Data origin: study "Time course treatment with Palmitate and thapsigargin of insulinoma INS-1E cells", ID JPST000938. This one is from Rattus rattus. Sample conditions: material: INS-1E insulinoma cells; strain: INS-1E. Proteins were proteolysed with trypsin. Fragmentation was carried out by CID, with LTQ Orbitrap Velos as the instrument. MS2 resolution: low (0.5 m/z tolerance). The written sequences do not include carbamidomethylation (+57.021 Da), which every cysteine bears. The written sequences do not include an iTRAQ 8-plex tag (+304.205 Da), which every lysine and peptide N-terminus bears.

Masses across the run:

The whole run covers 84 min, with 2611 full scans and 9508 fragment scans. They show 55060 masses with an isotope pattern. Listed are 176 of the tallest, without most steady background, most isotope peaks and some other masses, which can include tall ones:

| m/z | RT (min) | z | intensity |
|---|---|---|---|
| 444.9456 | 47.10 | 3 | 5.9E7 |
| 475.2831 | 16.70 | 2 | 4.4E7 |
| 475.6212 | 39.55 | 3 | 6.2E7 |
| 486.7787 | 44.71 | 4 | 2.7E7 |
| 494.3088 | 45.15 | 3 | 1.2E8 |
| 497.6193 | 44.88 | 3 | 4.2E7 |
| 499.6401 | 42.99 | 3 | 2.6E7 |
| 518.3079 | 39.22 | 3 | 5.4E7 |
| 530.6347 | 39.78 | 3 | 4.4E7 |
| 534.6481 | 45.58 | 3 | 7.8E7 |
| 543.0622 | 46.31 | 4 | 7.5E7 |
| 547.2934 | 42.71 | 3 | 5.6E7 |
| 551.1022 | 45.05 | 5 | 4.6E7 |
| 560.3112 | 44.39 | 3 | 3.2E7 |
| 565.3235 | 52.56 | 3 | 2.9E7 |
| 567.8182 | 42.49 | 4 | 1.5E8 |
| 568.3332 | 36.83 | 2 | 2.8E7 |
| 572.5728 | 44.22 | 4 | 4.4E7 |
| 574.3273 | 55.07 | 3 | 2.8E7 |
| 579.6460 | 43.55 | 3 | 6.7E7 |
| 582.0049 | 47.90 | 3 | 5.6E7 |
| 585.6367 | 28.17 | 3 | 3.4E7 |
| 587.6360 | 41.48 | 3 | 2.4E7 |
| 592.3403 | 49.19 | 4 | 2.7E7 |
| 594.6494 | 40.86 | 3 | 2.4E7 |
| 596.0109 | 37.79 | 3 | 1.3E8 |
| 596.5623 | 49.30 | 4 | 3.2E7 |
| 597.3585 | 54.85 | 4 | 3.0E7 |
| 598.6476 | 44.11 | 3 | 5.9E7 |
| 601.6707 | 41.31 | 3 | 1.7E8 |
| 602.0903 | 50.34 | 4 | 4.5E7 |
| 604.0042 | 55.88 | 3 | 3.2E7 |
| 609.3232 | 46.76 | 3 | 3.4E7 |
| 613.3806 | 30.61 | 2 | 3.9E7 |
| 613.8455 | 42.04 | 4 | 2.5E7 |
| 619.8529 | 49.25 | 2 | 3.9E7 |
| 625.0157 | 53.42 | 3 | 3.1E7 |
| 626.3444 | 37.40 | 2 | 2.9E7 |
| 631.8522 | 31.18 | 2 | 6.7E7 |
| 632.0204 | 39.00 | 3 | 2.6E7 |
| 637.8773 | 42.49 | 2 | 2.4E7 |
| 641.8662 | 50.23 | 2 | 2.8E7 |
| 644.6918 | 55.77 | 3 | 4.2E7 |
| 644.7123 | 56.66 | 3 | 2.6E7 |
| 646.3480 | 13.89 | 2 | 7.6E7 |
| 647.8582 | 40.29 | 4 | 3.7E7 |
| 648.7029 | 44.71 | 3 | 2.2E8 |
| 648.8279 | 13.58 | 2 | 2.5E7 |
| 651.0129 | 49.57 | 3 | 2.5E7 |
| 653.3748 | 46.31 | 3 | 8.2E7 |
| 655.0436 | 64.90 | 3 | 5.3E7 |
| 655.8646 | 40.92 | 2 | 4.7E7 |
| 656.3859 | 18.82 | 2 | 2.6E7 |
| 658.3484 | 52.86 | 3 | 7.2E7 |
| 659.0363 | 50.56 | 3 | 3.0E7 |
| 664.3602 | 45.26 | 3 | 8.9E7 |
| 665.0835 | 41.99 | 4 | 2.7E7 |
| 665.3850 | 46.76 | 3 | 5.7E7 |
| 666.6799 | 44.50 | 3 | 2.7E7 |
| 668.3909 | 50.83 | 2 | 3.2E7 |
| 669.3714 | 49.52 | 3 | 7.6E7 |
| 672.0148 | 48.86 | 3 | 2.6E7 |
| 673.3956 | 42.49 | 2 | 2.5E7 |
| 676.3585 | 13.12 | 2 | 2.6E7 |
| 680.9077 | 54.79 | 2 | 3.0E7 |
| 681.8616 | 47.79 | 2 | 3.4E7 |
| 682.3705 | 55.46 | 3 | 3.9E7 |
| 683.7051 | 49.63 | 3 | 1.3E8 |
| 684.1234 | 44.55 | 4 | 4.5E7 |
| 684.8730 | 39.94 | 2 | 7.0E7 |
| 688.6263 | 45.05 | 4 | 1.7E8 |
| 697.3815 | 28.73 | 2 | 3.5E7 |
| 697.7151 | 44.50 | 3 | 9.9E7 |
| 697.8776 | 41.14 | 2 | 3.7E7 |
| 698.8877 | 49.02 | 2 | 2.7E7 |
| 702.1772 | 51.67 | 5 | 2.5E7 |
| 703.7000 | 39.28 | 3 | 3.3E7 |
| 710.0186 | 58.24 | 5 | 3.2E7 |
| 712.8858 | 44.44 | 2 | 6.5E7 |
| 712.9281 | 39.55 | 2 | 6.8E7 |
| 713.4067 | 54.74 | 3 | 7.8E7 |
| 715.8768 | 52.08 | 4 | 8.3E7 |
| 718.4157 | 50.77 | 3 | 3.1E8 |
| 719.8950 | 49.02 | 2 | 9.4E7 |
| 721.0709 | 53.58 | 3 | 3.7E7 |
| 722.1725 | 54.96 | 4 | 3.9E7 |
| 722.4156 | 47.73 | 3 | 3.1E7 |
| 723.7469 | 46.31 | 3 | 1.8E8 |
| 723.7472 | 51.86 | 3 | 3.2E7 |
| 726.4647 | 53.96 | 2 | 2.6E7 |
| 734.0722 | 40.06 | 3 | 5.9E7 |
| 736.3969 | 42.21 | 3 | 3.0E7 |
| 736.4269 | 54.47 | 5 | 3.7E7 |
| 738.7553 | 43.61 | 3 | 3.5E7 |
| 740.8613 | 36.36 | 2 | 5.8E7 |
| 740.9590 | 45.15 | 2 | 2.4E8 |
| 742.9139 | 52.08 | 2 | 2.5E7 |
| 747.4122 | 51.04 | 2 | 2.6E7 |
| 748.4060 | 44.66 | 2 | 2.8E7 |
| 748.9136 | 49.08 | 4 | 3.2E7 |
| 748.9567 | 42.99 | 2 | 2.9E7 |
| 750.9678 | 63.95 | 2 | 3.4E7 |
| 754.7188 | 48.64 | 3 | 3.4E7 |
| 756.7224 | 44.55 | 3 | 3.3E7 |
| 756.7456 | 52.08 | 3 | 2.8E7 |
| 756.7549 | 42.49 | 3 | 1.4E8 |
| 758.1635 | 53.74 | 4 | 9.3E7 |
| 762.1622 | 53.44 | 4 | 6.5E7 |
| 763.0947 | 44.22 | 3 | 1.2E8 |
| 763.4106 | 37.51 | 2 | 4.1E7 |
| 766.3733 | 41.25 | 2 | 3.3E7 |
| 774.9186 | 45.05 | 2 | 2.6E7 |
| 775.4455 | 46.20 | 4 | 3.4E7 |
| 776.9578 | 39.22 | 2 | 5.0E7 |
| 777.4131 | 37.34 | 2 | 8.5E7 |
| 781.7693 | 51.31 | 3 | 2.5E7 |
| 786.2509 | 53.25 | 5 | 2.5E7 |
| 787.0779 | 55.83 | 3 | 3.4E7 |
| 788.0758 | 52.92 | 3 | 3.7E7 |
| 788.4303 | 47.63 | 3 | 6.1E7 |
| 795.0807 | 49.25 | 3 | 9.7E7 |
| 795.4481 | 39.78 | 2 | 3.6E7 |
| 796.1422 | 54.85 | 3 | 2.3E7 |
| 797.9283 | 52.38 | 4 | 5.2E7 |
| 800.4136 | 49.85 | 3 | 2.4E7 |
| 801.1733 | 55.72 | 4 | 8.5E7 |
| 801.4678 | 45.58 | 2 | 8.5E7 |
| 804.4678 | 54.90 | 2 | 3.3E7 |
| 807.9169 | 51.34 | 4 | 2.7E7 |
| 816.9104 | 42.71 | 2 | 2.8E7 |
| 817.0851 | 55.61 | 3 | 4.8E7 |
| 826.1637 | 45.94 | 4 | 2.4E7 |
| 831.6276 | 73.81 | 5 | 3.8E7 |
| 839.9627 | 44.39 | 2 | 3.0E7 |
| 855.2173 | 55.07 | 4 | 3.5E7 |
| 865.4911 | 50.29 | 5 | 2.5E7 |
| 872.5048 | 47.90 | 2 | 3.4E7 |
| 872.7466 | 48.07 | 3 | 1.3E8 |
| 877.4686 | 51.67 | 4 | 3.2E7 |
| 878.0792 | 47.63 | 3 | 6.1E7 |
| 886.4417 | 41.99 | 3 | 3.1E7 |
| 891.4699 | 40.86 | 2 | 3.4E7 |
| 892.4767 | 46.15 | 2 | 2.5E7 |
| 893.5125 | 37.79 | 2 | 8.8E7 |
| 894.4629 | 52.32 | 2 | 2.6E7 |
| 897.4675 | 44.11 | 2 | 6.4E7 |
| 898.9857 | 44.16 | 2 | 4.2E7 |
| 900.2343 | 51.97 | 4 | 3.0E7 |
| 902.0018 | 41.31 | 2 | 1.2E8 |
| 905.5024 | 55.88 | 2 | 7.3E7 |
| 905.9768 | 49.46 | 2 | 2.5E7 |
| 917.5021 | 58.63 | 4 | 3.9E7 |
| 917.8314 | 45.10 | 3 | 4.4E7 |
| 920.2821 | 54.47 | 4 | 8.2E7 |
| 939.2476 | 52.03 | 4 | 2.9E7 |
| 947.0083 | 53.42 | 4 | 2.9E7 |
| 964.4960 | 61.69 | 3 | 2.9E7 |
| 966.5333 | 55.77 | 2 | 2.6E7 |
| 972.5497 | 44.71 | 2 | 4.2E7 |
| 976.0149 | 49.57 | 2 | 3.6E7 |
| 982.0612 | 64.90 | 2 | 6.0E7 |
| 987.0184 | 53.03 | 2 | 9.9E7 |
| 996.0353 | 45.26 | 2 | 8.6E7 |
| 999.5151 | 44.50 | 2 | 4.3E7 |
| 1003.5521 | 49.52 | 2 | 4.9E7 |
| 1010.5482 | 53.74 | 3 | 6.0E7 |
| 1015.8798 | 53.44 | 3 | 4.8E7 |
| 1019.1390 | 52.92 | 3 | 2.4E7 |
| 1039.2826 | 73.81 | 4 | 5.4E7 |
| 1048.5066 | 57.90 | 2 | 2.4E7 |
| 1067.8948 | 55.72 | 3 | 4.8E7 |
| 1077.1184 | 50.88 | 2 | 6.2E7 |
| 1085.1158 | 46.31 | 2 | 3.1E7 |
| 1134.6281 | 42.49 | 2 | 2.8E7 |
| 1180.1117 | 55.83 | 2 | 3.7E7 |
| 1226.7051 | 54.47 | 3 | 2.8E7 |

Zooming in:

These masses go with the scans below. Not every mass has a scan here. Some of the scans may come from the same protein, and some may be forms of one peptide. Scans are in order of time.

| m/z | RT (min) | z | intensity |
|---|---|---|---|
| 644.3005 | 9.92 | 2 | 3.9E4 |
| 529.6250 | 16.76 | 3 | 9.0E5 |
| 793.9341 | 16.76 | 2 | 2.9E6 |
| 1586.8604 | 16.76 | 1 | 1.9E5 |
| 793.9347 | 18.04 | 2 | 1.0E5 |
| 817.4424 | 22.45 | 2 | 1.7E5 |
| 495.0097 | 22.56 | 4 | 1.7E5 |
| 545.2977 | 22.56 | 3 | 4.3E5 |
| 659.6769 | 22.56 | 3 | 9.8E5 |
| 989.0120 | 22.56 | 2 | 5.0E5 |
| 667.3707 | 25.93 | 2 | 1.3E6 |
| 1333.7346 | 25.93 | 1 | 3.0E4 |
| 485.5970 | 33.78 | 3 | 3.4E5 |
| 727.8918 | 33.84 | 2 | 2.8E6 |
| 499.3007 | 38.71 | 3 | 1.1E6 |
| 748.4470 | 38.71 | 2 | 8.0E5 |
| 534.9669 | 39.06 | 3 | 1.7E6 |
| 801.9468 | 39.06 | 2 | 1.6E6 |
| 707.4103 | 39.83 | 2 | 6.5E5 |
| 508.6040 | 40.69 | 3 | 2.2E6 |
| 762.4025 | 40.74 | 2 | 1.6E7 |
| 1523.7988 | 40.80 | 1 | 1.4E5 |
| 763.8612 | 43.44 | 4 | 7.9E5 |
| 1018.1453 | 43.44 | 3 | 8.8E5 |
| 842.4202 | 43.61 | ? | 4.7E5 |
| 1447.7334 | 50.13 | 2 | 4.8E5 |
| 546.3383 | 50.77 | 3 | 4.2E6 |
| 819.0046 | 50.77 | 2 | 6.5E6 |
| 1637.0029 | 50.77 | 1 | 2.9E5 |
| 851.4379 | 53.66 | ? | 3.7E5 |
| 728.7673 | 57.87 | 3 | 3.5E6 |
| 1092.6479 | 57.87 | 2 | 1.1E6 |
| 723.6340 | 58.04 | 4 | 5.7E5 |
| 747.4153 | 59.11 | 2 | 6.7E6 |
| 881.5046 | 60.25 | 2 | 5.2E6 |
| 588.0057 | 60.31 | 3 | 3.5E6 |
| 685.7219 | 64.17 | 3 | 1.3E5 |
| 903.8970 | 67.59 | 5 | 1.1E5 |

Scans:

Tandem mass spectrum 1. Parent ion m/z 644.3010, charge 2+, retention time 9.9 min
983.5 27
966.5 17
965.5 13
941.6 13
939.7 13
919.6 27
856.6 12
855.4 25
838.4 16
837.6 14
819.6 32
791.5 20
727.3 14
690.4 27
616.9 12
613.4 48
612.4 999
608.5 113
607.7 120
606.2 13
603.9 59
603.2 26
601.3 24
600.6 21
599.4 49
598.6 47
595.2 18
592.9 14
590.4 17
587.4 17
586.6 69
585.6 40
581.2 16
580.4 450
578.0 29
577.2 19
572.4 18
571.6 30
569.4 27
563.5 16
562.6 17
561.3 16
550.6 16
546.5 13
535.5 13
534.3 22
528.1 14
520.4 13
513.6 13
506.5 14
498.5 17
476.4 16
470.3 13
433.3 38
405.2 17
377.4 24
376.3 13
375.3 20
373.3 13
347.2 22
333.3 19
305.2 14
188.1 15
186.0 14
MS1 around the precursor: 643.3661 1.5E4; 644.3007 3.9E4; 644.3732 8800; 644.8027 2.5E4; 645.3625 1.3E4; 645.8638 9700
Best hit: QQEEM(+15.99)M(+15.99)R - 70%; or none of these - 30%
Marked peaks:
| m/z | ion |
|---|---|
| 433.3 | b1 |
| 690.4 | b3 |
| 791.5 | a4 |
| 819.6 | b4 |
| 855.4 | y6 |
| 856.6 | y6 13C |

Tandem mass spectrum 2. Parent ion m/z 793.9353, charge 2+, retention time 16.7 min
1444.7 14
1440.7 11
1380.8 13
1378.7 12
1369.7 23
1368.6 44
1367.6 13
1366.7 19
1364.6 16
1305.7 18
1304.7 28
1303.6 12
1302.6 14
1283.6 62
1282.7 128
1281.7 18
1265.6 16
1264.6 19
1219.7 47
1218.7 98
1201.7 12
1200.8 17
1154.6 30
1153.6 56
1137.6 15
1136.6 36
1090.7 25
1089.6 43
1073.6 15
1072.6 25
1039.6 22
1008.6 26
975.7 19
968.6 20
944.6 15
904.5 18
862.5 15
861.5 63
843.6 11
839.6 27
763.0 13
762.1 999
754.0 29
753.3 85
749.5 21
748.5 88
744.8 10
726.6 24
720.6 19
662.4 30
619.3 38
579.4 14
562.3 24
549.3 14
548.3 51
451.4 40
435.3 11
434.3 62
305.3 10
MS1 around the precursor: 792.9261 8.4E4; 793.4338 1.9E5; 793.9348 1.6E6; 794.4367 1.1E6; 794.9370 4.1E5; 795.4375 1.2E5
Best hit: ENAELM(+15.99)QK - 99%
Marked peaks:
| m/z | ion |
|---|---|
| 451.4 | y1 |
| 548.3 | b2 |
| 549.3 | b2 13C |
| 562.3 | y2-NH3 |
| 579.4 | y2 |
| 619.3 | b3 |
| 726.6 | y3 |
| 748.5 | b4 |
| 749.5 | b4 13C |
| 839.6 | y4 |
| 861.5 | b5 |
| 862.5 | b5 13C |
| 1008.6 | b6 |
| 1039.6 | y6 |
| 1153.6 | y7 |
| 1154.6 | y7 13C |

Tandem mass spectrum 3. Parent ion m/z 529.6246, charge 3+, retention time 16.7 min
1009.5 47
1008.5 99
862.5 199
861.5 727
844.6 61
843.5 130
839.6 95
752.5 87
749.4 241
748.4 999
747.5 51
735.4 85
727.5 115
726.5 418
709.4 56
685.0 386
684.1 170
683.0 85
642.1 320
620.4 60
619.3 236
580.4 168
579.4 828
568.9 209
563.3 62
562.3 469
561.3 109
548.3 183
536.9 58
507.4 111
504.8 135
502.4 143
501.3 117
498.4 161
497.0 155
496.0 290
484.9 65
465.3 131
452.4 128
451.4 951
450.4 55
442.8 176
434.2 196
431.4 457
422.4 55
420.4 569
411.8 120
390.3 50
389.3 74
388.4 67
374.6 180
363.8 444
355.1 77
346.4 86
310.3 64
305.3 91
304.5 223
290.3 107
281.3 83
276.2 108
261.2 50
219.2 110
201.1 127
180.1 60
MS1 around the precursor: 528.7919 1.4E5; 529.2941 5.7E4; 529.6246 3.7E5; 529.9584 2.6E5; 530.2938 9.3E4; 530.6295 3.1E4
The same neutral mass as scan 2, at another charge and at about the same time. Shared peaks include scan 2's b3, b4, b5, b6, y1, y2, y3 and y4.
Best hit: ENAELM(+15.99)QK - 99%
Marked peaks:
| m/z | ion |
|---|---|
| 290.3 | y2^2 |
| 363.8 | y3^2 |
| 374.6 | b4^2 |
| 420.4 | y4^2 |
| 422.4 | b5-H2O^2 |
| 431.4 | b5^2 |
| 434.2 | b1 |
| 451.4 | y1 |
| 452.4 | y1 13C |
| 484.9 | y5^2 |
| 496.0 | b6-H2O^2 |
| 504.8 | b6^2 |
| 548.3 | b2 |
| 562.3 | y2-NH3 |
| 563.3 | y2-NH3 13C |
| 579.4 | y2 |
| 580.4 | y2 13C |
| 619.3 | b3 |
| 620.4 | b3 13C |
| 709.4 | y3-NH3 |
| 726.5 | y3 |
| 727.5 | y3 13C |
| 748.4 | b4 |
| 749.4 | b4 13C |
| 839.6 | y4 |
| 843.5 | b5-H2O |
| 844.6 | b5-H2O 13C |
| 861.5 | b5 |
| 862.5 | b5 13C |
| 1008.5 | b6 |
| 1009.5 | b6 13C |

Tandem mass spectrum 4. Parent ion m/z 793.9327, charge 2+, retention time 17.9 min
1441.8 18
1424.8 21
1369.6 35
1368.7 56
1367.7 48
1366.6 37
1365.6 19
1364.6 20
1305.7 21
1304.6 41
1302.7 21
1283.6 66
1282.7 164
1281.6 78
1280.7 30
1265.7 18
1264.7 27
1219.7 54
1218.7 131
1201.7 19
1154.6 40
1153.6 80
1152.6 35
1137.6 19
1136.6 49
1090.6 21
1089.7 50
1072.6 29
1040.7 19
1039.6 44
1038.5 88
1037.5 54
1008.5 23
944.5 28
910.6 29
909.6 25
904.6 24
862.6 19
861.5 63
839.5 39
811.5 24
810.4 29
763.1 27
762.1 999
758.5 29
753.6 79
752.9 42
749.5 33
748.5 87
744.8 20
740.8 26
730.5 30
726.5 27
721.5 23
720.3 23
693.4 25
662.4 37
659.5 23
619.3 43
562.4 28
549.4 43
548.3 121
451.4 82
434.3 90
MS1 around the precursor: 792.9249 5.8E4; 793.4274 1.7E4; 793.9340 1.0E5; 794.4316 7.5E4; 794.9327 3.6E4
The same neutral mass as scan 3, in a different charge state. Recurring here: that scan's b2, b3, b4, b5, b6, y1, y3 and y4.
Best hit: ENAELM(+15.99)QK - 99%
Marked peaks:
| m/z | ion |
|---|---|
| 434.3 | b1 |
| 451.4 | y1 |
| 548.3 | b2 |
| 549.4 | b2 13C |
| 562.4 | y2-NH3 |
| 619.3 | b3 |
| 726.5 | y3 |
| 730.5 | b4-H2O |
| 748.5 | b4 |
| 749.5 | b4 13C |
| 839.5 | y4 |
| 861.5 | b5 |
| 862.6 | b5 13C |
| 1008.5 | b6 |
| 1153.6 | y7 |
| 1154.6 | y7 13C |

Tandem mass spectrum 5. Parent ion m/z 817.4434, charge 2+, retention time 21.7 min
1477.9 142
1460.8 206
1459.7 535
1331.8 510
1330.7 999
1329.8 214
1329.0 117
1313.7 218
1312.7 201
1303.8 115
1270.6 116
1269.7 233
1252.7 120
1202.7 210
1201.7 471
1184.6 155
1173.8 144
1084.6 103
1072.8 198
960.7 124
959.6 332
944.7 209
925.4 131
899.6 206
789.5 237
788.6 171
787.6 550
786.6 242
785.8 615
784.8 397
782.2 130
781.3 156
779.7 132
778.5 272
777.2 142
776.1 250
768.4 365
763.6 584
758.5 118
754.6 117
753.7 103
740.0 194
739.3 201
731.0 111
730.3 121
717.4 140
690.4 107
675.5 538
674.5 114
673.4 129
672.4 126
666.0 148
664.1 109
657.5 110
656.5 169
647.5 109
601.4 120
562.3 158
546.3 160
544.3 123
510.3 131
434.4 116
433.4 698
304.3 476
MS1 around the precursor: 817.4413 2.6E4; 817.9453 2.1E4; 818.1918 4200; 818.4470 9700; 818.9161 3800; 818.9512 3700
Best hit: QLELRQEEER - 99%
Marked peaks:
| m/z | ion |
|---|---|
| 304.3 | y2 |
| 433.4 | b1 or y3 |
| 544.3 | y4-H2O |
| 546.3 | b2 |
| 562.3 | y4 |
| 601.4 | y9^2 or b7^2 |
| 647.5 | a3 |
| 672.4 | y5-H2O |
| 673.4 | y5-NH3 |
| 675.5 | b3 |
| 690.4 | y5 |
| 944.7 | b5 |
| 959.6 | y7 |
| 960.7 | y7 13C |
| 1072.8 | b6 |
| 1184.6 | y9-NH3 or b7-NH3 |
| 1201.7 | y9 |
| 1202.7 | y9 13C |
| 1312.7 | b8-H2O |
| 1330.7 | b8 |
| 1331.8 | b8 13C |
| 1459.7 | b9 |
| 1460.8 | b9 13C |

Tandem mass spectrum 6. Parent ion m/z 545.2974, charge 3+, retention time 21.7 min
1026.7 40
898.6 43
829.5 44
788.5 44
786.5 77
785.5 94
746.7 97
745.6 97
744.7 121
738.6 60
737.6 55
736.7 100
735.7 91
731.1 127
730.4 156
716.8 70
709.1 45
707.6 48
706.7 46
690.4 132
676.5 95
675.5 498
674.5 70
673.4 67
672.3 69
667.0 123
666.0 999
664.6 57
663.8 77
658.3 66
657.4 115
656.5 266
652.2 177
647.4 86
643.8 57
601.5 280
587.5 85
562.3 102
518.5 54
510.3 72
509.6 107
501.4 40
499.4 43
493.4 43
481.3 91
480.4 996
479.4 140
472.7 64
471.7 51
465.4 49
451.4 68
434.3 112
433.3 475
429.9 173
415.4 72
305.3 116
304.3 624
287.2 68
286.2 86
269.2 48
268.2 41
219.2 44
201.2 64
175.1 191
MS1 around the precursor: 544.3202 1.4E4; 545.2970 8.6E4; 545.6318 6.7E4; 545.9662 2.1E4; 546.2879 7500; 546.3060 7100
The same neutral mass as scan 5, in a different charge state and at about the same time. Recurring here: that scan's b3, y2, y4 and y5.
Best hit: QLELRQEEER - 99%
Marked peaks:
| m/z | ion |
|---|---|
| 175.1 | y1 |
| 286.2 | y2-H2O |
| 304.3 | y2 |
| 433.3 | y3 or b1 |
| 480.4 | y7^2 |
| 518.5 | a2 |
| 562.3 | y4 |
| 601.5 | y9^2 or b7^2 |
| 647.4 | a3 |
| 666.0 | b8^2 |
| 675.5 | b3 |
| 676.5 | b3 13C |
| 690.4 | y5 |
| 730.4 | b9^2 |
| 788.5 | b4 |

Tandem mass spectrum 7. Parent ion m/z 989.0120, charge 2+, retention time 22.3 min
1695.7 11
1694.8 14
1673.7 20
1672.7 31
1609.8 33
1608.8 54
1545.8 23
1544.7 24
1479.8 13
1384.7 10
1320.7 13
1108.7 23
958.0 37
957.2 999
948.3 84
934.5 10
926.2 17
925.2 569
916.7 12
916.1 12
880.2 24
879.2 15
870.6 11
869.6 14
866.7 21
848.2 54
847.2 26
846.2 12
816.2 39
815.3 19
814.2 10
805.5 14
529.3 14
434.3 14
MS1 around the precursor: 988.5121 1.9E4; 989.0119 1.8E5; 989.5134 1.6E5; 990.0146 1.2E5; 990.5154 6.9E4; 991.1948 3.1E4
Best hit: EKLEM(+15.99)EM(+15.99)EAAR - 90%
Marked peaks:
| m/z | ion |
|---|---|
| 866.7 | b2 |
| 1108.7 | b4 |

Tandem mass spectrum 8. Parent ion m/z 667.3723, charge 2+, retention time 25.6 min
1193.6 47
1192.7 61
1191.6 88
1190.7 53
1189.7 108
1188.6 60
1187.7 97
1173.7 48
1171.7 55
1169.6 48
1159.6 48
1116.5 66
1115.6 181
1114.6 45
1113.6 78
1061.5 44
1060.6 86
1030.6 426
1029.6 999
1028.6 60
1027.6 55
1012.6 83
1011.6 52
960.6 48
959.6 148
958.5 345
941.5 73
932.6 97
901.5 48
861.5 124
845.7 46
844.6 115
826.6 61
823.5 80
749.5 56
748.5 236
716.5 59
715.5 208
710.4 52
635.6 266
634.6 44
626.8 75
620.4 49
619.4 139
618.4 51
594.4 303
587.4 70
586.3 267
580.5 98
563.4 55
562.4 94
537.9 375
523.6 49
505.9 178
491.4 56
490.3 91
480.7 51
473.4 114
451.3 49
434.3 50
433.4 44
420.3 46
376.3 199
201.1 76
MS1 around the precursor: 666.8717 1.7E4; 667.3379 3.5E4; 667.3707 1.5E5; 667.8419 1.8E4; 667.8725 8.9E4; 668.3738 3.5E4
Best hit: ANEEIAQVR - 99%
Marked peaks:
| m/z | ion |
|---|---|
| 376.3 | b1 |
| 473.4 | y4 |
| 490.3 | b2 |
| 586.3 | y5 |
| 587.4 | y5 13C |
| 619.4 | b3 |
| 620.4 | b3 13C |
| 715.5 | y6 |
| 716.5 | y6 13C |
| 748.5 | b4 |
| 749.5 | b4 13C |
| 826.6 | y7-H2O |
| 844.6 | y7 |
| 845.7 | y7 13C |
| 861.5 | b5 |
| 932.6 | b6 |
| 941.5 | y8-NH3 |
| 958.5 | y8 |
| 959.6 | y8 13C |
| 1060.6 | b7 |
| 1061.5 | b7 13C |
| 1159.6 | b8 |

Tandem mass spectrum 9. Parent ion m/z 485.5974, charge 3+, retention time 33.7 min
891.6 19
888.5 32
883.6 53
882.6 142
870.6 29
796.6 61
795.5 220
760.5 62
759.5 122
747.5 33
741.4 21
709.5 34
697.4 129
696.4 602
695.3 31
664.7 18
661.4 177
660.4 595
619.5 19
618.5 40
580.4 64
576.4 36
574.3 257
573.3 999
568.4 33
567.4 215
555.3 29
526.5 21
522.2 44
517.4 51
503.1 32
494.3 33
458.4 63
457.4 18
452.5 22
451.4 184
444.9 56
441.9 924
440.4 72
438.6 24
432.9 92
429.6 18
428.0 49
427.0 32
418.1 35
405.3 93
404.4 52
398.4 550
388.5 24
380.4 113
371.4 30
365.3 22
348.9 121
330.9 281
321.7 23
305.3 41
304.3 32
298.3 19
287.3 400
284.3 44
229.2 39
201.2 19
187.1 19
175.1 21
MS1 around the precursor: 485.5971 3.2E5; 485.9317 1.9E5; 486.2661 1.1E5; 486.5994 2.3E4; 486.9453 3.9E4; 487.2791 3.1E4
Best hit: YVEVSPATER - 99%
Marked peaks:
| m/z | ion |
|---|---|
| 175.1 | y1 |
| 287.3 | y5^2 |
| 304.3 | y2 |
| 330.9 | y6^2 |
| 348.9 | b3^2 |
| 380.4 | y7^2 |
| 398.4 | b4^2 |
| 405.3 | y3 |
| 432.9 | b5-H2O^2 |
| 440.4 | a1 |
| 441.9 | b5^2 |
| 444.9 | y8^2 |
| 458.4 | y4-H2O |
| 494.3 | y9^2 |
| 567.4 | b2 |
| 568.4 | b2 13C |
| 573.3 | y5 |
| 574.3 | y5 13C |
| 576.4 | b8^2 |
| 660.4 | y6 |
| 661.4 | y6 13C |
| 696.4 | b3 |
| 697.4 | b3 13C |
| 741.4 | y7-H2O |
| 759.5 | y7 |
| 760.5 | y7 13C |
| 795.5 | b4 |
| 796.6 | b4 13C |
| 882.6 | b5 |
| 883.6 | b5 13C |
| 888.5 | y8 |

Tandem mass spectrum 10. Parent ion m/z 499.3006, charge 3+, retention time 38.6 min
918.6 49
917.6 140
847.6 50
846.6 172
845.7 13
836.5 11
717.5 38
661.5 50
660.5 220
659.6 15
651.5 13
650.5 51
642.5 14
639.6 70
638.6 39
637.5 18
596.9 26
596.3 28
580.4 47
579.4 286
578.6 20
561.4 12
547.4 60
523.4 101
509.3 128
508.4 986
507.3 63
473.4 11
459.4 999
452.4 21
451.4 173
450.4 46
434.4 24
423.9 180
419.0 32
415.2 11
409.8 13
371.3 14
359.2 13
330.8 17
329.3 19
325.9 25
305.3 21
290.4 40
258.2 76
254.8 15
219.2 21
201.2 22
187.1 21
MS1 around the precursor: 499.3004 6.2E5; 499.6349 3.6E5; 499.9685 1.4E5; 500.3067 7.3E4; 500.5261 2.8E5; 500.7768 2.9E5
Best hit: ELIGEAAGK - 99%
Marked peaks:
| m/z | ion |
|---|---|
| 290.4 | y3^2 |
| 325.9 | y4^2 |
| 419.0 | y6^2 |
| 423.9 | b5^2 |
| 450.4 | b6-H2O^2 |
| 451.4 | y1 |
| 452.4 | y1 13C |
| 459.4 | b6^2 |
| 508.4 | y2 |
| 509.3 | y2 13C |
| 547.4 | b2 |
| 579.4 | y3 |
| 580.4 | y3 13C |
| 650.5 | y4 |
| 651.5 | y4 13C |
| 660.5 | b3 |
| 661.5 | b3 13C |
| 717.5 | b4 |
| 836.5 | y6 |
| 846.6 | b5 |
| 847.6 | b5 13C |
| 917.6 | b6 |
| 918.6 | b6 13C |

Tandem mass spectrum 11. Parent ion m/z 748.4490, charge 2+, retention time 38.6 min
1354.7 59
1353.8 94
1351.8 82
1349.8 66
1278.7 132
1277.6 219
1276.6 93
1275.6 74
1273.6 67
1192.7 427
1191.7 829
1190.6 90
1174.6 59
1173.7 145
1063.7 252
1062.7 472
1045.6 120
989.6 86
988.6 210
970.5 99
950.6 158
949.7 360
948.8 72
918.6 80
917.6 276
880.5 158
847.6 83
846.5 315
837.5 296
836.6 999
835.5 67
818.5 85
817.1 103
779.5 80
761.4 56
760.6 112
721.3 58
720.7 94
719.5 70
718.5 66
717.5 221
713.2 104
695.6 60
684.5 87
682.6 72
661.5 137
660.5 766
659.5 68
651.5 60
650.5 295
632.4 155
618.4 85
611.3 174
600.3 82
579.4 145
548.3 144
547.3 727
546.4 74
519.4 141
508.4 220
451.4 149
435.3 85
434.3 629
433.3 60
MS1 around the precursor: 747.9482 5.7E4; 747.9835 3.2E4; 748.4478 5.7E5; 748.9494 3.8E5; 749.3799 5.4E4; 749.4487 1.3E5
The same neutral mass as scan 10, in a different charge state and at about the same time. Recurring here: that scan's b4, b5, b6, y1, y2, y3, y4 and y6.
Best hit: ELIGEAAGK - 99%
Marked peaks:
| m/z | ion |
|---|---|
| 433.3 | y1-H2O |
| 434.3 | b1 |
| 435.3 | b1 13C |
| 451.4 | y1 |
| 508.4 | y2 |
| 519.4 | a2 |
| 547.3 | b2 |
| 548.3 | b2 13C |
| 579.4 | y3 |
| 632.4 | a3 |
| 650.5 | y4 |
| 651.5 | y4 13C |
| 660.5 | b3 |
| 661.5 | b3 13C |
| 717.5 | b4 |
| 718.5 | b4 13C |
| 779.5 | y5 |
| 818.5 | y6-H2O or a5 |
| 836.6 | y6 |
| 837.5 | y6 13C |
| 846.5 | b5 |
| 847.6 | b5 13C |
| 917.6 | b6 |
| 918.6 | b6 13C |
| 949.7 | y7 |
| 950.6 | y7 13C |
| 988.6 | b7 |
| 989.6 | b7 13C |
| 1045.6 | b8 |
| 1062.7 | y8 |
| 1063.7 | y8 13C |

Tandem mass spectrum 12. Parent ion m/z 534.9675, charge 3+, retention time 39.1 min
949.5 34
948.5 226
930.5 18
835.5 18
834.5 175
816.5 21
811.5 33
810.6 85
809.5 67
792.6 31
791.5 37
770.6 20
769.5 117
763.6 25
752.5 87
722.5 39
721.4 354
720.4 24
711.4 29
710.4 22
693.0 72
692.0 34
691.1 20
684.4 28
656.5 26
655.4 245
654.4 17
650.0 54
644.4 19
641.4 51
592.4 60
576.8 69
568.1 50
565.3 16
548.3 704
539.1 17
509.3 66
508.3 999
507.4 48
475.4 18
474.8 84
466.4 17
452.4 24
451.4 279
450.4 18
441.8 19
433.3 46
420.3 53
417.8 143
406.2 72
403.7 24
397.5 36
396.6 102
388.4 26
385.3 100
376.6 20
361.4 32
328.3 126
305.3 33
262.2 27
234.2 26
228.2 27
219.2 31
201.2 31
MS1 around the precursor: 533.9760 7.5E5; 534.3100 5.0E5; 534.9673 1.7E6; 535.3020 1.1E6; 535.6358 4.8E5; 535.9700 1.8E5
Best hit: TGEEINFGK - 99%
Marked peaks:
| m/z | ion |
|---|---|
| 328.3 | y3^2 |
| 361.4 | b4^2 |
| 385.3 | y4^2 |
| 406.2 | b1 |
| 417.8 | b5^2 |
| 451.4 | y1 |
| 452.4 | y1 13C |
| 474.8 | b6^2 |
| 508.3 | y2 |
| 509.3 | y2 13C |
| 548.3 | b7^2 |
| 576.8 | b8^2 |
| 592.4 | b3 |
| 655.4 | y3 |
| 656.5 | y3 13C |
| 721.4 | b4 |
| 722.5 | b4 13C |
| 752.5 | y4-NH3 |
| 769.5 | y4 |
| 770.6 | y4 13C |
| 816.5 | b5-H2O |
| 834.5 | b5 |
| 835.5 | b5 13C |
| 948.5 | b6 |
| 949.5 | b6 13C |

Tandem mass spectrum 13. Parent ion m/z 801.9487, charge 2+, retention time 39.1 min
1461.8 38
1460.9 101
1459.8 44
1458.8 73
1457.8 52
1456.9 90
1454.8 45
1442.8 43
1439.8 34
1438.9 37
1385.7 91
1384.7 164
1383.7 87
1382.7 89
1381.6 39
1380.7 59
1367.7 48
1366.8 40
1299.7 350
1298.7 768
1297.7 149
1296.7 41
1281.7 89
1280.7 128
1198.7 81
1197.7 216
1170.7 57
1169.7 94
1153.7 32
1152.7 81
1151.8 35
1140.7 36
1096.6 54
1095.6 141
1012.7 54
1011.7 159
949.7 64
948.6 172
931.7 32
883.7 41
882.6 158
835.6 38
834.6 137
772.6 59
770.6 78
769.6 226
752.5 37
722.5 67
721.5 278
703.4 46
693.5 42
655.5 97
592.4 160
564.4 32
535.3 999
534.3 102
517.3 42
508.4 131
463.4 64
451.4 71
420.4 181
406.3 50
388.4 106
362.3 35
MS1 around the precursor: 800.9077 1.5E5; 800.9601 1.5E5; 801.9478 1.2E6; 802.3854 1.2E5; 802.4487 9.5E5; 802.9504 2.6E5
Same neutral mass as scan 12, at another charge and at about the same time. Shared peaks include that scan's b3, b4, b5, b6, y1, y2, y3 and y4.
Best hit: TGEEINFGK - 99%
Marked peaks:
| m/z | ion |
|---|---|
| 406.3 | b1 |
| 451.4 | y1 |
| 463.4 | b2 |
| 508.4 | y2 |
| 564.4 | a3 |
| 592.4 | b3 |
| 655.5 | y3 |
| 693.5 | a4 |
| 703.4 | b4-H2O |
| 721.5 | b4 |
| 722.5 | b4 13C |
| 752.5 | y4-NH3 |
| 769.6 | y4 |
| 770.6 | y4 13C |
| 834.6 | b5 |
| 835.6 | b5 13C |
| 882.6 | y5 |
| 883.7 | y5 13C |
| 931.7 | b6-NH3 |
| 948.6 | b6 |
| 949.7 | b6 13C |
| 1011.7 | y6 |
| 1012.7 | y6 13C |
| 1095.6 | b7 |
| 1096.6 | b7 13C |
| 1140.7 | y7 |
| 1152.7 | b8 |
| 1153.7 | b8 13C |
| 1197.7 | y8 |
| 1198.7 | y8 13C |

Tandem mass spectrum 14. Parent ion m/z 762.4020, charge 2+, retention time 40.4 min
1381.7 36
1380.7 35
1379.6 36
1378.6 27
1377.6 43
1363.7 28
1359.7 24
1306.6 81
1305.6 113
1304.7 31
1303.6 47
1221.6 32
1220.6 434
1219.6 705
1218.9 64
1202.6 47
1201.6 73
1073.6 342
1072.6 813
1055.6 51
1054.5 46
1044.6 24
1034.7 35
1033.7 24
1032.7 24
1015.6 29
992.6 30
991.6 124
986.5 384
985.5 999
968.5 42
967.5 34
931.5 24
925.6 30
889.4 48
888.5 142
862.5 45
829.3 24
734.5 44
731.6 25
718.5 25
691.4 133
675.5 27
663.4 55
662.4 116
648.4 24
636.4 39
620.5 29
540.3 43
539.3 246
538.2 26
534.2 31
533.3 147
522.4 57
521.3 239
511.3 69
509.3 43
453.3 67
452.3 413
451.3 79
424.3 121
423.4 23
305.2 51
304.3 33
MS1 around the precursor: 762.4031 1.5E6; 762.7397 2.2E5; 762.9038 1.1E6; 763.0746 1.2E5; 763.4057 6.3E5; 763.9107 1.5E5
Best hit: FSPPEETGLSR - 99%
Marked peaks:
| m/z | ion |
|---|---|
| 424.3 | a1 |
| 452.3 | b1 |
| 453.3 | b1 13C |
| 511.3 | a2 |
| 521.3 | b2-H2O |
| 522.4 | b2-H2O 13C |
| 533.3 | y5 |
| 534.2 | y5 13C |
| 539.3 | b2 |
| 540.3 | b2 13C |
| 636.4 | b3 |
| 662.4 | y6 |
| 663.4 | y6 13C |
| 862.5 | b5 |
| 888.5 | y8 |
| 889.4 | y8 13C |
| 967.5 | y9-H2O |
| 968.5 | y9-NH3 |
| 985.5 | y9 |
| 986.5 | y9 13C |
| 991.6 | b6 |
| 992.6 | b6 13C |
| 1054.5 | y10-H2O |
| 1055.6 | y10-NH3 |
| 1072.6 | y10 |
| 1073.6 | y10 13C |

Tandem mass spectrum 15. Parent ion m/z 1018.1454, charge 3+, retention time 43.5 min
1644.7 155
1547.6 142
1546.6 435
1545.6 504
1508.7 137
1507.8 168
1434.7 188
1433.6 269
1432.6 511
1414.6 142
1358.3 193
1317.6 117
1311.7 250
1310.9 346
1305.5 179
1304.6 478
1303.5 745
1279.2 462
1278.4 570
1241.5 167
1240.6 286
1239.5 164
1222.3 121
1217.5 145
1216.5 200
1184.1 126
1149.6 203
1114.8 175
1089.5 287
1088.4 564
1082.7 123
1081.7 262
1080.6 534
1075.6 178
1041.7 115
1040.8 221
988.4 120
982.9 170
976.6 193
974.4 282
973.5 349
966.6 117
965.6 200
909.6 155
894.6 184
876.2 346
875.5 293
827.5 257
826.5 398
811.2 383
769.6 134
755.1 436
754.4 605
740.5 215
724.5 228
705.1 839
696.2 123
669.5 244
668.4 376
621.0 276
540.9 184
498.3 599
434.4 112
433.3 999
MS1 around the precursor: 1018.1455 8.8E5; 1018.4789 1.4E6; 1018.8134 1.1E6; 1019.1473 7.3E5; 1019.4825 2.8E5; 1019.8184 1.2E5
Best hit: QPGHGIADCPAVLESQDM(+15.99)GTGICYR - 99%
Marked peaks:
| m/z | ion |
|---|---|
| 433.3 | b1 |
| 434.4 | b1 13C |
| 498.3 | y3 |
| 540.9 | b8^2 |
| 621.0 | b9^2 |
| 668.4 | y5 |
| 705.1 | b11^2 |
| 724.5 | b4 |
| 754.4 | b12^2 |
| 811.2 | b13^2 |
| 826.5 | y7 |
| 827.5 | y7 13C |
| 875.5 | b14^2 |
| 894.6 | b6 |
| 965.6 | b7 |
| 966.6 | b7 13C |
| 973.5 | y8 |
| 982.9 | b16^2 |
| 1040.8 | b17^2 |
| 1080.6 | b8 |
| 1081.7 | b8 13C |
| 1088.4 | y9 |
| 1089.5 | y9 13C |
| 1184.1 | b20-H2O^2 |
| 1216.5 | y10 |
| 1217.5 | y10 13C |
| 1240.6 | b9 |
| 1241.5 | b9 13C |
| 1278.4 | b22^2 |
| 1303.5 | y11 |
| 1304.6 | y11 13C |
| 1310.9 | y24^2 |
| 1358.3 | b23^2 |
| 1432.6 | y12 |
| 1433.6 | y12 13C |
| 1507.8 | b12 |
| 1508.7 | b12 13C |
| 1545.6 | y13 |
| 1546.6 | y13 13C |
| 1644.7 | y14 |

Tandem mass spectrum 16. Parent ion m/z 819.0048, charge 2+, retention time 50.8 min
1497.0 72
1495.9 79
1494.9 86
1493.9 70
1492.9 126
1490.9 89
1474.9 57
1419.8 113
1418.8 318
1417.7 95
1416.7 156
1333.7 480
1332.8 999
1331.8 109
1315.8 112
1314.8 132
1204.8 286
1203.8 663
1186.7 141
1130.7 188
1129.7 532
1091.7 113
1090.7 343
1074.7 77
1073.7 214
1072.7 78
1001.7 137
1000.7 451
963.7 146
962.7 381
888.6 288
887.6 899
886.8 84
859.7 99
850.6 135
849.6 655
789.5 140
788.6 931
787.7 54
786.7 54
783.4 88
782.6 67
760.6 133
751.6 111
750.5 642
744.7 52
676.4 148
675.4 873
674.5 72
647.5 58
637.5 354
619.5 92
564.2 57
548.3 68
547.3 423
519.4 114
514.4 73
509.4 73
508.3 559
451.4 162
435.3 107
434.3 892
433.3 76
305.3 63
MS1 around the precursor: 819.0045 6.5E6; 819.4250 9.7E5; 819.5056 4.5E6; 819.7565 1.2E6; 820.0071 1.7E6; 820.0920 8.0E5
Best hit: EIQIVLEGK - 99%
Marked peaks:
| m/z | ion |
|---|---|
| 433.3 | y1-H2O |
| 434.3 | b1 |
| 435.3 | b1 13C |
| 451.4 | y1 |
| 508.3 | y2 |
| 509.4 | y2 13C |
| 519.4 | a2 |
| 547.3 | b2 |
| 548.3 | b2 13C |
| 619.5 | y3-H2O |
| 637.5 | y3 |
| 647.5 | a3 |
| 675.4 | b3 |
| 676.4 | b3 13C |
| 750.5 | y4 |
| 751.6 | y4 13C |
| 788.6 | b4 |
| 789.5 | b4 13C |
| 849.6 | y5 |
| 850.6 | y5 13C |
| 859.7 | a5 |
| 887.6 | b5 |
| 888.6 | b5 13C |
| 962.7 | y6 |
| 963.7 | y6 13C |
| 1000.7 | b6 |
| 1001.7 | b6 13C |
| 1072.7 | y7-H2O |
| 1073.7 | y7-NH3 |
| 1074.7 | y7-NH3 13C |
| 1090.7 | y7 |
| 1091.7 | y7 13C |
| 1129.7 | b7 |
| 1130.7 | b7 13C |
| 1186.7 | b8 |
| 1203.8 | y8 |
| 1204.8 | y8 13C |

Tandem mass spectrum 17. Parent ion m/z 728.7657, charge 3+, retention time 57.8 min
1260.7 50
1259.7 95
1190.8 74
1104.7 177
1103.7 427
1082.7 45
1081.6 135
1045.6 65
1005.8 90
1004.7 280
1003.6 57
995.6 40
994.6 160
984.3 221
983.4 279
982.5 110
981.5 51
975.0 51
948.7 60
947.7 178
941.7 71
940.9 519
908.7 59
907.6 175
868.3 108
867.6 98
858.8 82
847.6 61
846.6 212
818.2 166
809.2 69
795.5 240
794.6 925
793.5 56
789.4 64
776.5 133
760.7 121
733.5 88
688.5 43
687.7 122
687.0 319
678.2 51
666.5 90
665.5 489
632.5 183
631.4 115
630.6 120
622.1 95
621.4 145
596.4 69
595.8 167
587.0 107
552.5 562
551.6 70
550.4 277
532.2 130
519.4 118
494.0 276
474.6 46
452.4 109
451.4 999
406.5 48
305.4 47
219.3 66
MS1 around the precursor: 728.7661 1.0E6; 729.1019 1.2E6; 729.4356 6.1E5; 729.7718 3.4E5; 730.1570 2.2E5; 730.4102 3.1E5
Best hit: TILTLTGVSSLEDVK - 99%
Marked peaks:
| m/z | ion |
|---|---|
| 406.5 | b1 |
| 451.4 | y1 |
| 452.4 | y1 13C |
| 494.0 | b7-H2O^2 |
| 519.4 | b2 |
| 550.4 | y2 |
| 551.6 | y2 13C |
| 552.5 | b8^2 |
| 587.0 | b9-H2O^2 |
| 595.8 | b9^2 |
| 630.6 | b10-H2O^2 |
| 632.5 | b3 |
| 665.5 | y3 |
| 666.5 | y3 13C |
| 687.0 | b11-H2O^2 |
| 733.5 | b4 |
| 760.7 | b12^2 |
| 776.5 | y4-H2O |
| 794.6 | y4 |
| 795.5 | y4 13C |
| 809.2 | b13-H2O^2 |
| 818.2 | b13^2 |
| 846.6 | b5 |
| 847.6 | b5 13C |
| 858.8 | b14-H2O^2 |
| 867.6 | b14^2 |
| 907.6 | y5 |
| 908.7 | y5 13C |
| 947.7 | b6 |
| 948.7 | b6 13C |
| 994.6 | y6 |
| 995.6 | y6 13C |
| 1004.7 | b7 |
| 1005.8 | b7 13C |
| 1081.6 | y7 |
| 1082.7 | y7 13C |
| 1103.7 | b8 |
| 1104.7 | b8 13C |
| 1190.8 | b9 |

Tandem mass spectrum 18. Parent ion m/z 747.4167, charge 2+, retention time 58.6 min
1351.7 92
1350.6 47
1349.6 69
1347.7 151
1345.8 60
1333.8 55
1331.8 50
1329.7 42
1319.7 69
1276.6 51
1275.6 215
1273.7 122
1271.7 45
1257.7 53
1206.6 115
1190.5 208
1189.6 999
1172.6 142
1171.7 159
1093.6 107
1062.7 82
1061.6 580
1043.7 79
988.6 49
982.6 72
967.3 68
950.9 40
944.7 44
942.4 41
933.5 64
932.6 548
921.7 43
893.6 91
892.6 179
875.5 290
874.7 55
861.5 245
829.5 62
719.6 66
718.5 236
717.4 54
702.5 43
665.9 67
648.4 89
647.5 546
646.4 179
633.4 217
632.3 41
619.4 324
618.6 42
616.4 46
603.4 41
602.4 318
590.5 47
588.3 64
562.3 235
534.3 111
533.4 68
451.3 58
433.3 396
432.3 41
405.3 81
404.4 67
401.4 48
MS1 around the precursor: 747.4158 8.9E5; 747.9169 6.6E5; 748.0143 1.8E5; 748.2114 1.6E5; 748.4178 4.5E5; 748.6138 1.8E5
Best hit: QEALEW(+31.99)LLR - 90%
Marked peaks:
| m/z | ion |
|---|---|
| 401.4 | y3 |
| 405.3 | a1 |
| 433.3 | b1 |
| 534.3 | a2 |
| 562.3 | b2 |
| 602.4 | y4-NH3 |
| 603.4 | y4-NH3 13C |
| 616.4 | b3-NH3 |
| 619.4 | y4 |
| 633.4 | b3 |
| 718.5 | a4 |
| 861.5 | y6 |
| 875.5 | b5 |
| 932.6 | y7 |
| 933.5 | y7 13C |
| 1043.7 | y8-H2O |
| 1061.6 | y8 |
| 1062.7 | y8 13C |
| 1093.6 | b6 |
| 1189.6 | b7-NH3 |
| 1190.5 | b7-NH3 13C |
| 1206.6 | b7 |
| 1319.7 | b8 |

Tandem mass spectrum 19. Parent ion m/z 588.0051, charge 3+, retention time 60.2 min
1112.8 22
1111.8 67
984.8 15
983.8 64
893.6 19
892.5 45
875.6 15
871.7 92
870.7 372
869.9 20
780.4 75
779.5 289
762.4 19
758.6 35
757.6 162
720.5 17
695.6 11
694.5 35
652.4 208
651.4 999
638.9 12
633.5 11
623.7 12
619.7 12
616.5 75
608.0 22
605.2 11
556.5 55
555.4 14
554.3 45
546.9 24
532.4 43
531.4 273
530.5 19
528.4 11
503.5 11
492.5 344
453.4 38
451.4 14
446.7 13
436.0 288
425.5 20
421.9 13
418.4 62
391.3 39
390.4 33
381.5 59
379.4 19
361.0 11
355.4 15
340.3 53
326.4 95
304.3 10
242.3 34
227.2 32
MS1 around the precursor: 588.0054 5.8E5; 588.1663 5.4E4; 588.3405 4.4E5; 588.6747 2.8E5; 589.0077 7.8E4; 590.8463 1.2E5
Best hit: LLPELLQPYSER - 99%
Marked peaks:
| m/z | ion |
|---|---|
| 326.4 | y5^2 |
| 381.5 | y6-H2O^2 |
| 391.3 | y3 |
| 418.4 | b1 |
| 436.0 | b5^2 |
| 492.5 | b6^2 |
| 531.4 | b2 |
| 532.4 | b2 13C |
| 554.3 | y4 |
| 555.4 | y4 13C |
| 556.5 | b7^2 |
| 616.5 | y10^2 |
| 651.4 | y5 |
| 652.4 | y5 13C |
| 757.6 | b4 |
| 758.6 | b4 13C |
| 779.5 | y6 |
| 780.4 | y6 13C |
| 870.7 | b5 |
| 871.7 | b5 13C |
| 892.5 | y7 |
| 893.6 | y7 13C |
| 983.8 | b6 |
| 984.8 | b6 13C |
| 1111.8 | b7 |
| 1112.8 | b7 13C |

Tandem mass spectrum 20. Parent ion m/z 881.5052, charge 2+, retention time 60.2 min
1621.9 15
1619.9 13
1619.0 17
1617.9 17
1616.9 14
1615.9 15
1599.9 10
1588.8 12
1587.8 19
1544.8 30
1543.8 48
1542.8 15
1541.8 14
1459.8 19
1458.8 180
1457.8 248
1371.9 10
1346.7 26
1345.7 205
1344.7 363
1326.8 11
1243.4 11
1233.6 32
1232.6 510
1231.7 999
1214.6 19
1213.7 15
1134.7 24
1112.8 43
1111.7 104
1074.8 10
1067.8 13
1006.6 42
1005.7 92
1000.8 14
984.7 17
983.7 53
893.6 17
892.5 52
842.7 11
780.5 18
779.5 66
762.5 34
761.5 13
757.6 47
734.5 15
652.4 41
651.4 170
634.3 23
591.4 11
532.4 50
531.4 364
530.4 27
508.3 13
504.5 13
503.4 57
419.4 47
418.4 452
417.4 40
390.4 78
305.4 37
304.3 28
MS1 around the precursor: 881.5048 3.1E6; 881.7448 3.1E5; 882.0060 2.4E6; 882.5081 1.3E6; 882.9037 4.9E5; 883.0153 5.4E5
Same neutral mass as scan 19, at another charge and at about the same time. Recurring here: scan 19's b1, b2, b4, b6, b7, y5, y6 and y7.
Best hit: LLPELLQPYSER - 99%
Marked peaks:
| m/z | ion |
|---|---|
| 304.3 | y2 |
| 390.4 | a1 |
| 418.4 | b1 |
| 419.4 | b1 13C |
| 531.4 | b2 |
| 532.4 | b2 13C |
| 634.3 | y5-NH3 |
| 651.4 | y5 |
| 652.4 | y5 13C |
| 757.6 | b4 |
| 762.5 | y6-NH3 |
| 779.5 | y6 |
| 780.5 | y6 13C |
| 892.5 | y7 |
| 893.6 | y7 13C |
| 983.7 | b6 |
| 984.7 | b6 13C |
| 1005.7 | y8 |
| 1006.6 | y8 13C |
| 1111.7 | b7 |
| 1112.8 | b7 13C |
| 1134.7 | y9 |
| 1231.7 | y10 |
| 1232.6 | y10 13C |
| 1344.7 | y11 |
| 1345.7 | y11 13C |
| 1371.9 | b9 |

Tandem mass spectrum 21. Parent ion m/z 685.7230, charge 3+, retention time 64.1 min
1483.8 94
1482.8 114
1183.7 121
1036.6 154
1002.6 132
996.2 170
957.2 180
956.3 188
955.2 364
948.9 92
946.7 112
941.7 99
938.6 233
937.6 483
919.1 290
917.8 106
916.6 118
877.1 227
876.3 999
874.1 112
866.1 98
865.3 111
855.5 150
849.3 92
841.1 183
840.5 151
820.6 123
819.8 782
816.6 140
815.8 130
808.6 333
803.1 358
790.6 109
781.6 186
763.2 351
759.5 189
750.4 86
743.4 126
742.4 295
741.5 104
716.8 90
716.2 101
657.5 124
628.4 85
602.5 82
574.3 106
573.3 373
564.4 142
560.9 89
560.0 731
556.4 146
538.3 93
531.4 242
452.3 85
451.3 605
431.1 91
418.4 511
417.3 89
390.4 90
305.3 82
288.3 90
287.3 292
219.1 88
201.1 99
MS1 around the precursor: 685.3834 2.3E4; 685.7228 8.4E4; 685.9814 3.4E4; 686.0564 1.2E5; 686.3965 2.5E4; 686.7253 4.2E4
Best hit: LLGSFDVFIADERIR - 99%
Marked peaks:
| m/z | ion |
|---|---|
| 287.3 | y4^2 |
| 390.4 | a1 |
| 418.4 | b1 |
| 531.4 | b2 |
| 556.4 | y4-NH3 |
| 560.0 | y9^2 |
| 573.3 | y4 |
| 574.3 | y4 13C |
| 657.5 | b4-H2O |
| 742.4 | y6-NH3 or b11^2 |
| 759.5 | y6 |
| 763.2 | y13^2 |
| 819.8 | y14^2 |
| 855.5 | y7-NH3 |
| 937.6 | b6 |
| 938.6 | b6 13C |
| 1002.6 | y8-NH3 |
| 1036.6 | b7 |
| 1183.7 | b8 |
| 1482.8 | b11 |
| 1483.8 | b11 13C |

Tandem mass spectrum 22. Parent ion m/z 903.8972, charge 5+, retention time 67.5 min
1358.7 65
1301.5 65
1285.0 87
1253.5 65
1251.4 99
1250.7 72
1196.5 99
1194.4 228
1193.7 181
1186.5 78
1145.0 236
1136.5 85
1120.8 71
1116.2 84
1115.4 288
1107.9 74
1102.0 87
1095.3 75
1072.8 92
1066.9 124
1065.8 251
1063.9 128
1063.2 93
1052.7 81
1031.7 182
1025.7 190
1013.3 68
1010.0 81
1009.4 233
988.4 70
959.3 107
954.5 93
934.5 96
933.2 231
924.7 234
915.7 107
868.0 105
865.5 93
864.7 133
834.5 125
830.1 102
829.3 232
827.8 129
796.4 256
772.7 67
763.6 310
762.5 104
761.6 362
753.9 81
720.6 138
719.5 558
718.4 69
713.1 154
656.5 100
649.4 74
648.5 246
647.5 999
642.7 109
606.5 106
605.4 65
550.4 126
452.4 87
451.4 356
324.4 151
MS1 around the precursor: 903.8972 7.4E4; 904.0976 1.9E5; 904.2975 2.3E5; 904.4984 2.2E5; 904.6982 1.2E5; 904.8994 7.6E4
Best hit: STLIPVLSSVQNLAHPPEVVLTDFQTLDGSQYNPVK - 99%
Marked peaks:
| m/z | ion |
|---|---|
| 324.4 | y3^2 |
| 451.4 | y1 |
| 452.4 | y1 13C |
| 550.4 | y2 |
| 606.5 | b3 |
| 647.5 | y3 |
| 648.5 | y3 13C |
| 656.5 | y9^2 |
| 713.1 | y10^2 |
| 719.5 | b4 |
| 720.6 | b4 13C |
| 761.6 | y4 |
| 762.5 | y4 13C |
| 763.6 | y11^2 |
| 772.7 | b12^2 |
| 915.7 | b6 |
| 933.2 | b15^2 |
| 1052.7 | y6 |
| 1065.8 | y16^2 |
| 1193.7 | b20^2 |

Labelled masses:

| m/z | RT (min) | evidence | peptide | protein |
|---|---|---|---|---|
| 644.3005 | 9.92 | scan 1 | QQEEM(+15.99)M(+15.99)R (uncertain) | Nono, if the peptide is right |
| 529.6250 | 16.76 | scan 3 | ENAELM(+15.99)QK | Mia3 |
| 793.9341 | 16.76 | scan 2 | ENAELM(+15.99)QK | Mia3 |
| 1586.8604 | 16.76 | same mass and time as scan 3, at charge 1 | ENAELM(+15.99)QK | Mia3 |
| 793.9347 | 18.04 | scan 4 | ENAELM(+15.99)QK | Mia3 |
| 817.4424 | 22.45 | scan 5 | QLELRQEEER | Nono |
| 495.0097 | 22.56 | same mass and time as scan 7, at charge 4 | EKLEM(+15.99)EM(+15.99)EAAR | Nono |
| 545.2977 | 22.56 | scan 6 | QLELRQEEER | Nono |
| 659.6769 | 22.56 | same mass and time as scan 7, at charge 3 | EKLEM(+15.99)EM(+15.99)EAAR | Nono |
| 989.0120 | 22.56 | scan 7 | EKLEM(+15.99)EM(+15.99)EAAR | Nono |
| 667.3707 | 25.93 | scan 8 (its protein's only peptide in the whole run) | ANEEIAQVR | Tacc3 (rests on one peptide) |
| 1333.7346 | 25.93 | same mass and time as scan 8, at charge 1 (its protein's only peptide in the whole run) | ANEEIAQVR | Tacc3 (rests on one peptide) |
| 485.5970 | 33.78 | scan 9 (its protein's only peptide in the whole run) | YVEVSPATER | Rbm12 (rests on one peptide) |
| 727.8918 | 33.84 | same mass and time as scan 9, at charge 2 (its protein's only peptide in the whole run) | YVEVSPATER | Rbm12 (rests on one peptide) |
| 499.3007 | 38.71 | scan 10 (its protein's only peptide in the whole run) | ELIGEAAGK | Asl (rests on one peptide) |
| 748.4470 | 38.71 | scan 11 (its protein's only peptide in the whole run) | ELIGEAAGK | Asl (rests on one peptide) |
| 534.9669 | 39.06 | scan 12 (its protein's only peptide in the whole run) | TGEEINFGK | Mre11 (rests on one peptide) |
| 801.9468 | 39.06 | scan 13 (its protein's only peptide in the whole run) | TGEEINFGK | Mre11 (rests on one peptide) |
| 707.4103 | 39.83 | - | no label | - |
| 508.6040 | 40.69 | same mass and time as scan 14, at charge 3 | FSPPEETGLSR | Mia3 |
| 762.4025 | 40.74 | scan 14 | FSPPEETGLSR | Mia3 |
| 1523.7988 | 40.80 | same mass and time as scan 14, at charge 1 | FSPPEETGLSR | Mia3 |
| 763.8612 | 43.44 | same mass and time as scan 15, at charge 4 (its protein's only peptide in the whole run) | QPGHGIADCPAVLESQDM(+15.99)GTGICYR | Zcchc9 (rests on one peptide) |
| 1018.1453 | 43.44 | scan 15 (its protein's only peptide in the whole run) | QPGHGIADCPAVLESQDM(+15.99)GTGICYR | Zcchc9 (rests on one peptide) |
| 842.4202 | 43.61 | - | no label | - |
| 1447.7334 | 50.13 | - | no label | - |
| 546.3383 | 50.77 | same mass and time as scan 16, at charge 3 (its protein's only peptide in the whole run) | EIQIVLEGK | Yme1l1 (rests on one peptide) |
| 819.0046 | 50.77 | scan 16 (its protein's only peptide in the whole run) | EIQIVLEGK | Yme1l1 (rests on one peptide) |
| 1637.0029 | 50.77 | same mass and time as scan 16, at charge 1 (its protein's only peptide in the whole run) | EIQIVLEGK | Yme1l1 (rests on one peptide) |
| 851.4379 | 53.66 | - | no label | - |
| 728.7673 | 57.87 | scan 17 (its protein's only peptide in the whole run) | TILTLTGVSSLEDVK | Pgp (rests on one peptide) |
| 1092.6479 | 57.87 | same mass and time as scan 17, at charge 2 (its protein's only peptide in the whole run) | TILTLTGVSSLEDVK | Pgp (rests on one peptide) |
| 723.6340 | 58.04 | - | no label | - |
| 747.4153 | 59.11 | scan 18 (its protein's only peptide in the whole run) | QEALEW(+31.99)LLR | Xpnpep1 (rests on one peptide) |
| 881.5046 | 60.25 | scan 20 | LLPELLQPYSER | Coasy |
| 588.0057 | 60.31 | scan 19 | LLPELLQPYSER | Coasy |
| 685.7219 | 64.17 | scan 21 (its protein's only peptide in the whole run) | LLGSFDVFIADERIR | Rsl1d1 (rests on one peptide) |
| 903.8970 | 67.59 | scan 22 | STLIPVLSSVQNLAHPPEVVLTDFQTLDGSQYNPVK | Coasy |

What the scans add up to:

- Scans 2, 3, 4 and 14: 2 peptides of MIA SH3 domain ER export factor 3 (Mia3, A0ABK0LMS4, Rattus norvegicus). These scans cover residues 613-623 and 1292-1299 of its 1968 residues.
- Scans 5, 6 and 7: 2 peptides of Non-POU domain-containing octamer-binding protein (Nono, Q5FVM4, Rattus norvegicus). These scans cover residues 299-309 and 344-353 of its 476 residues. Scan 1 may belong here too.
- Scans 19, 20 and 22: 2 peptides of Bifunctional coenzyme A synthase (Coasy, Q5XIA5, Rattus norvegicus). These scans cover residues 94-129 and 235-246 of its 563 residues.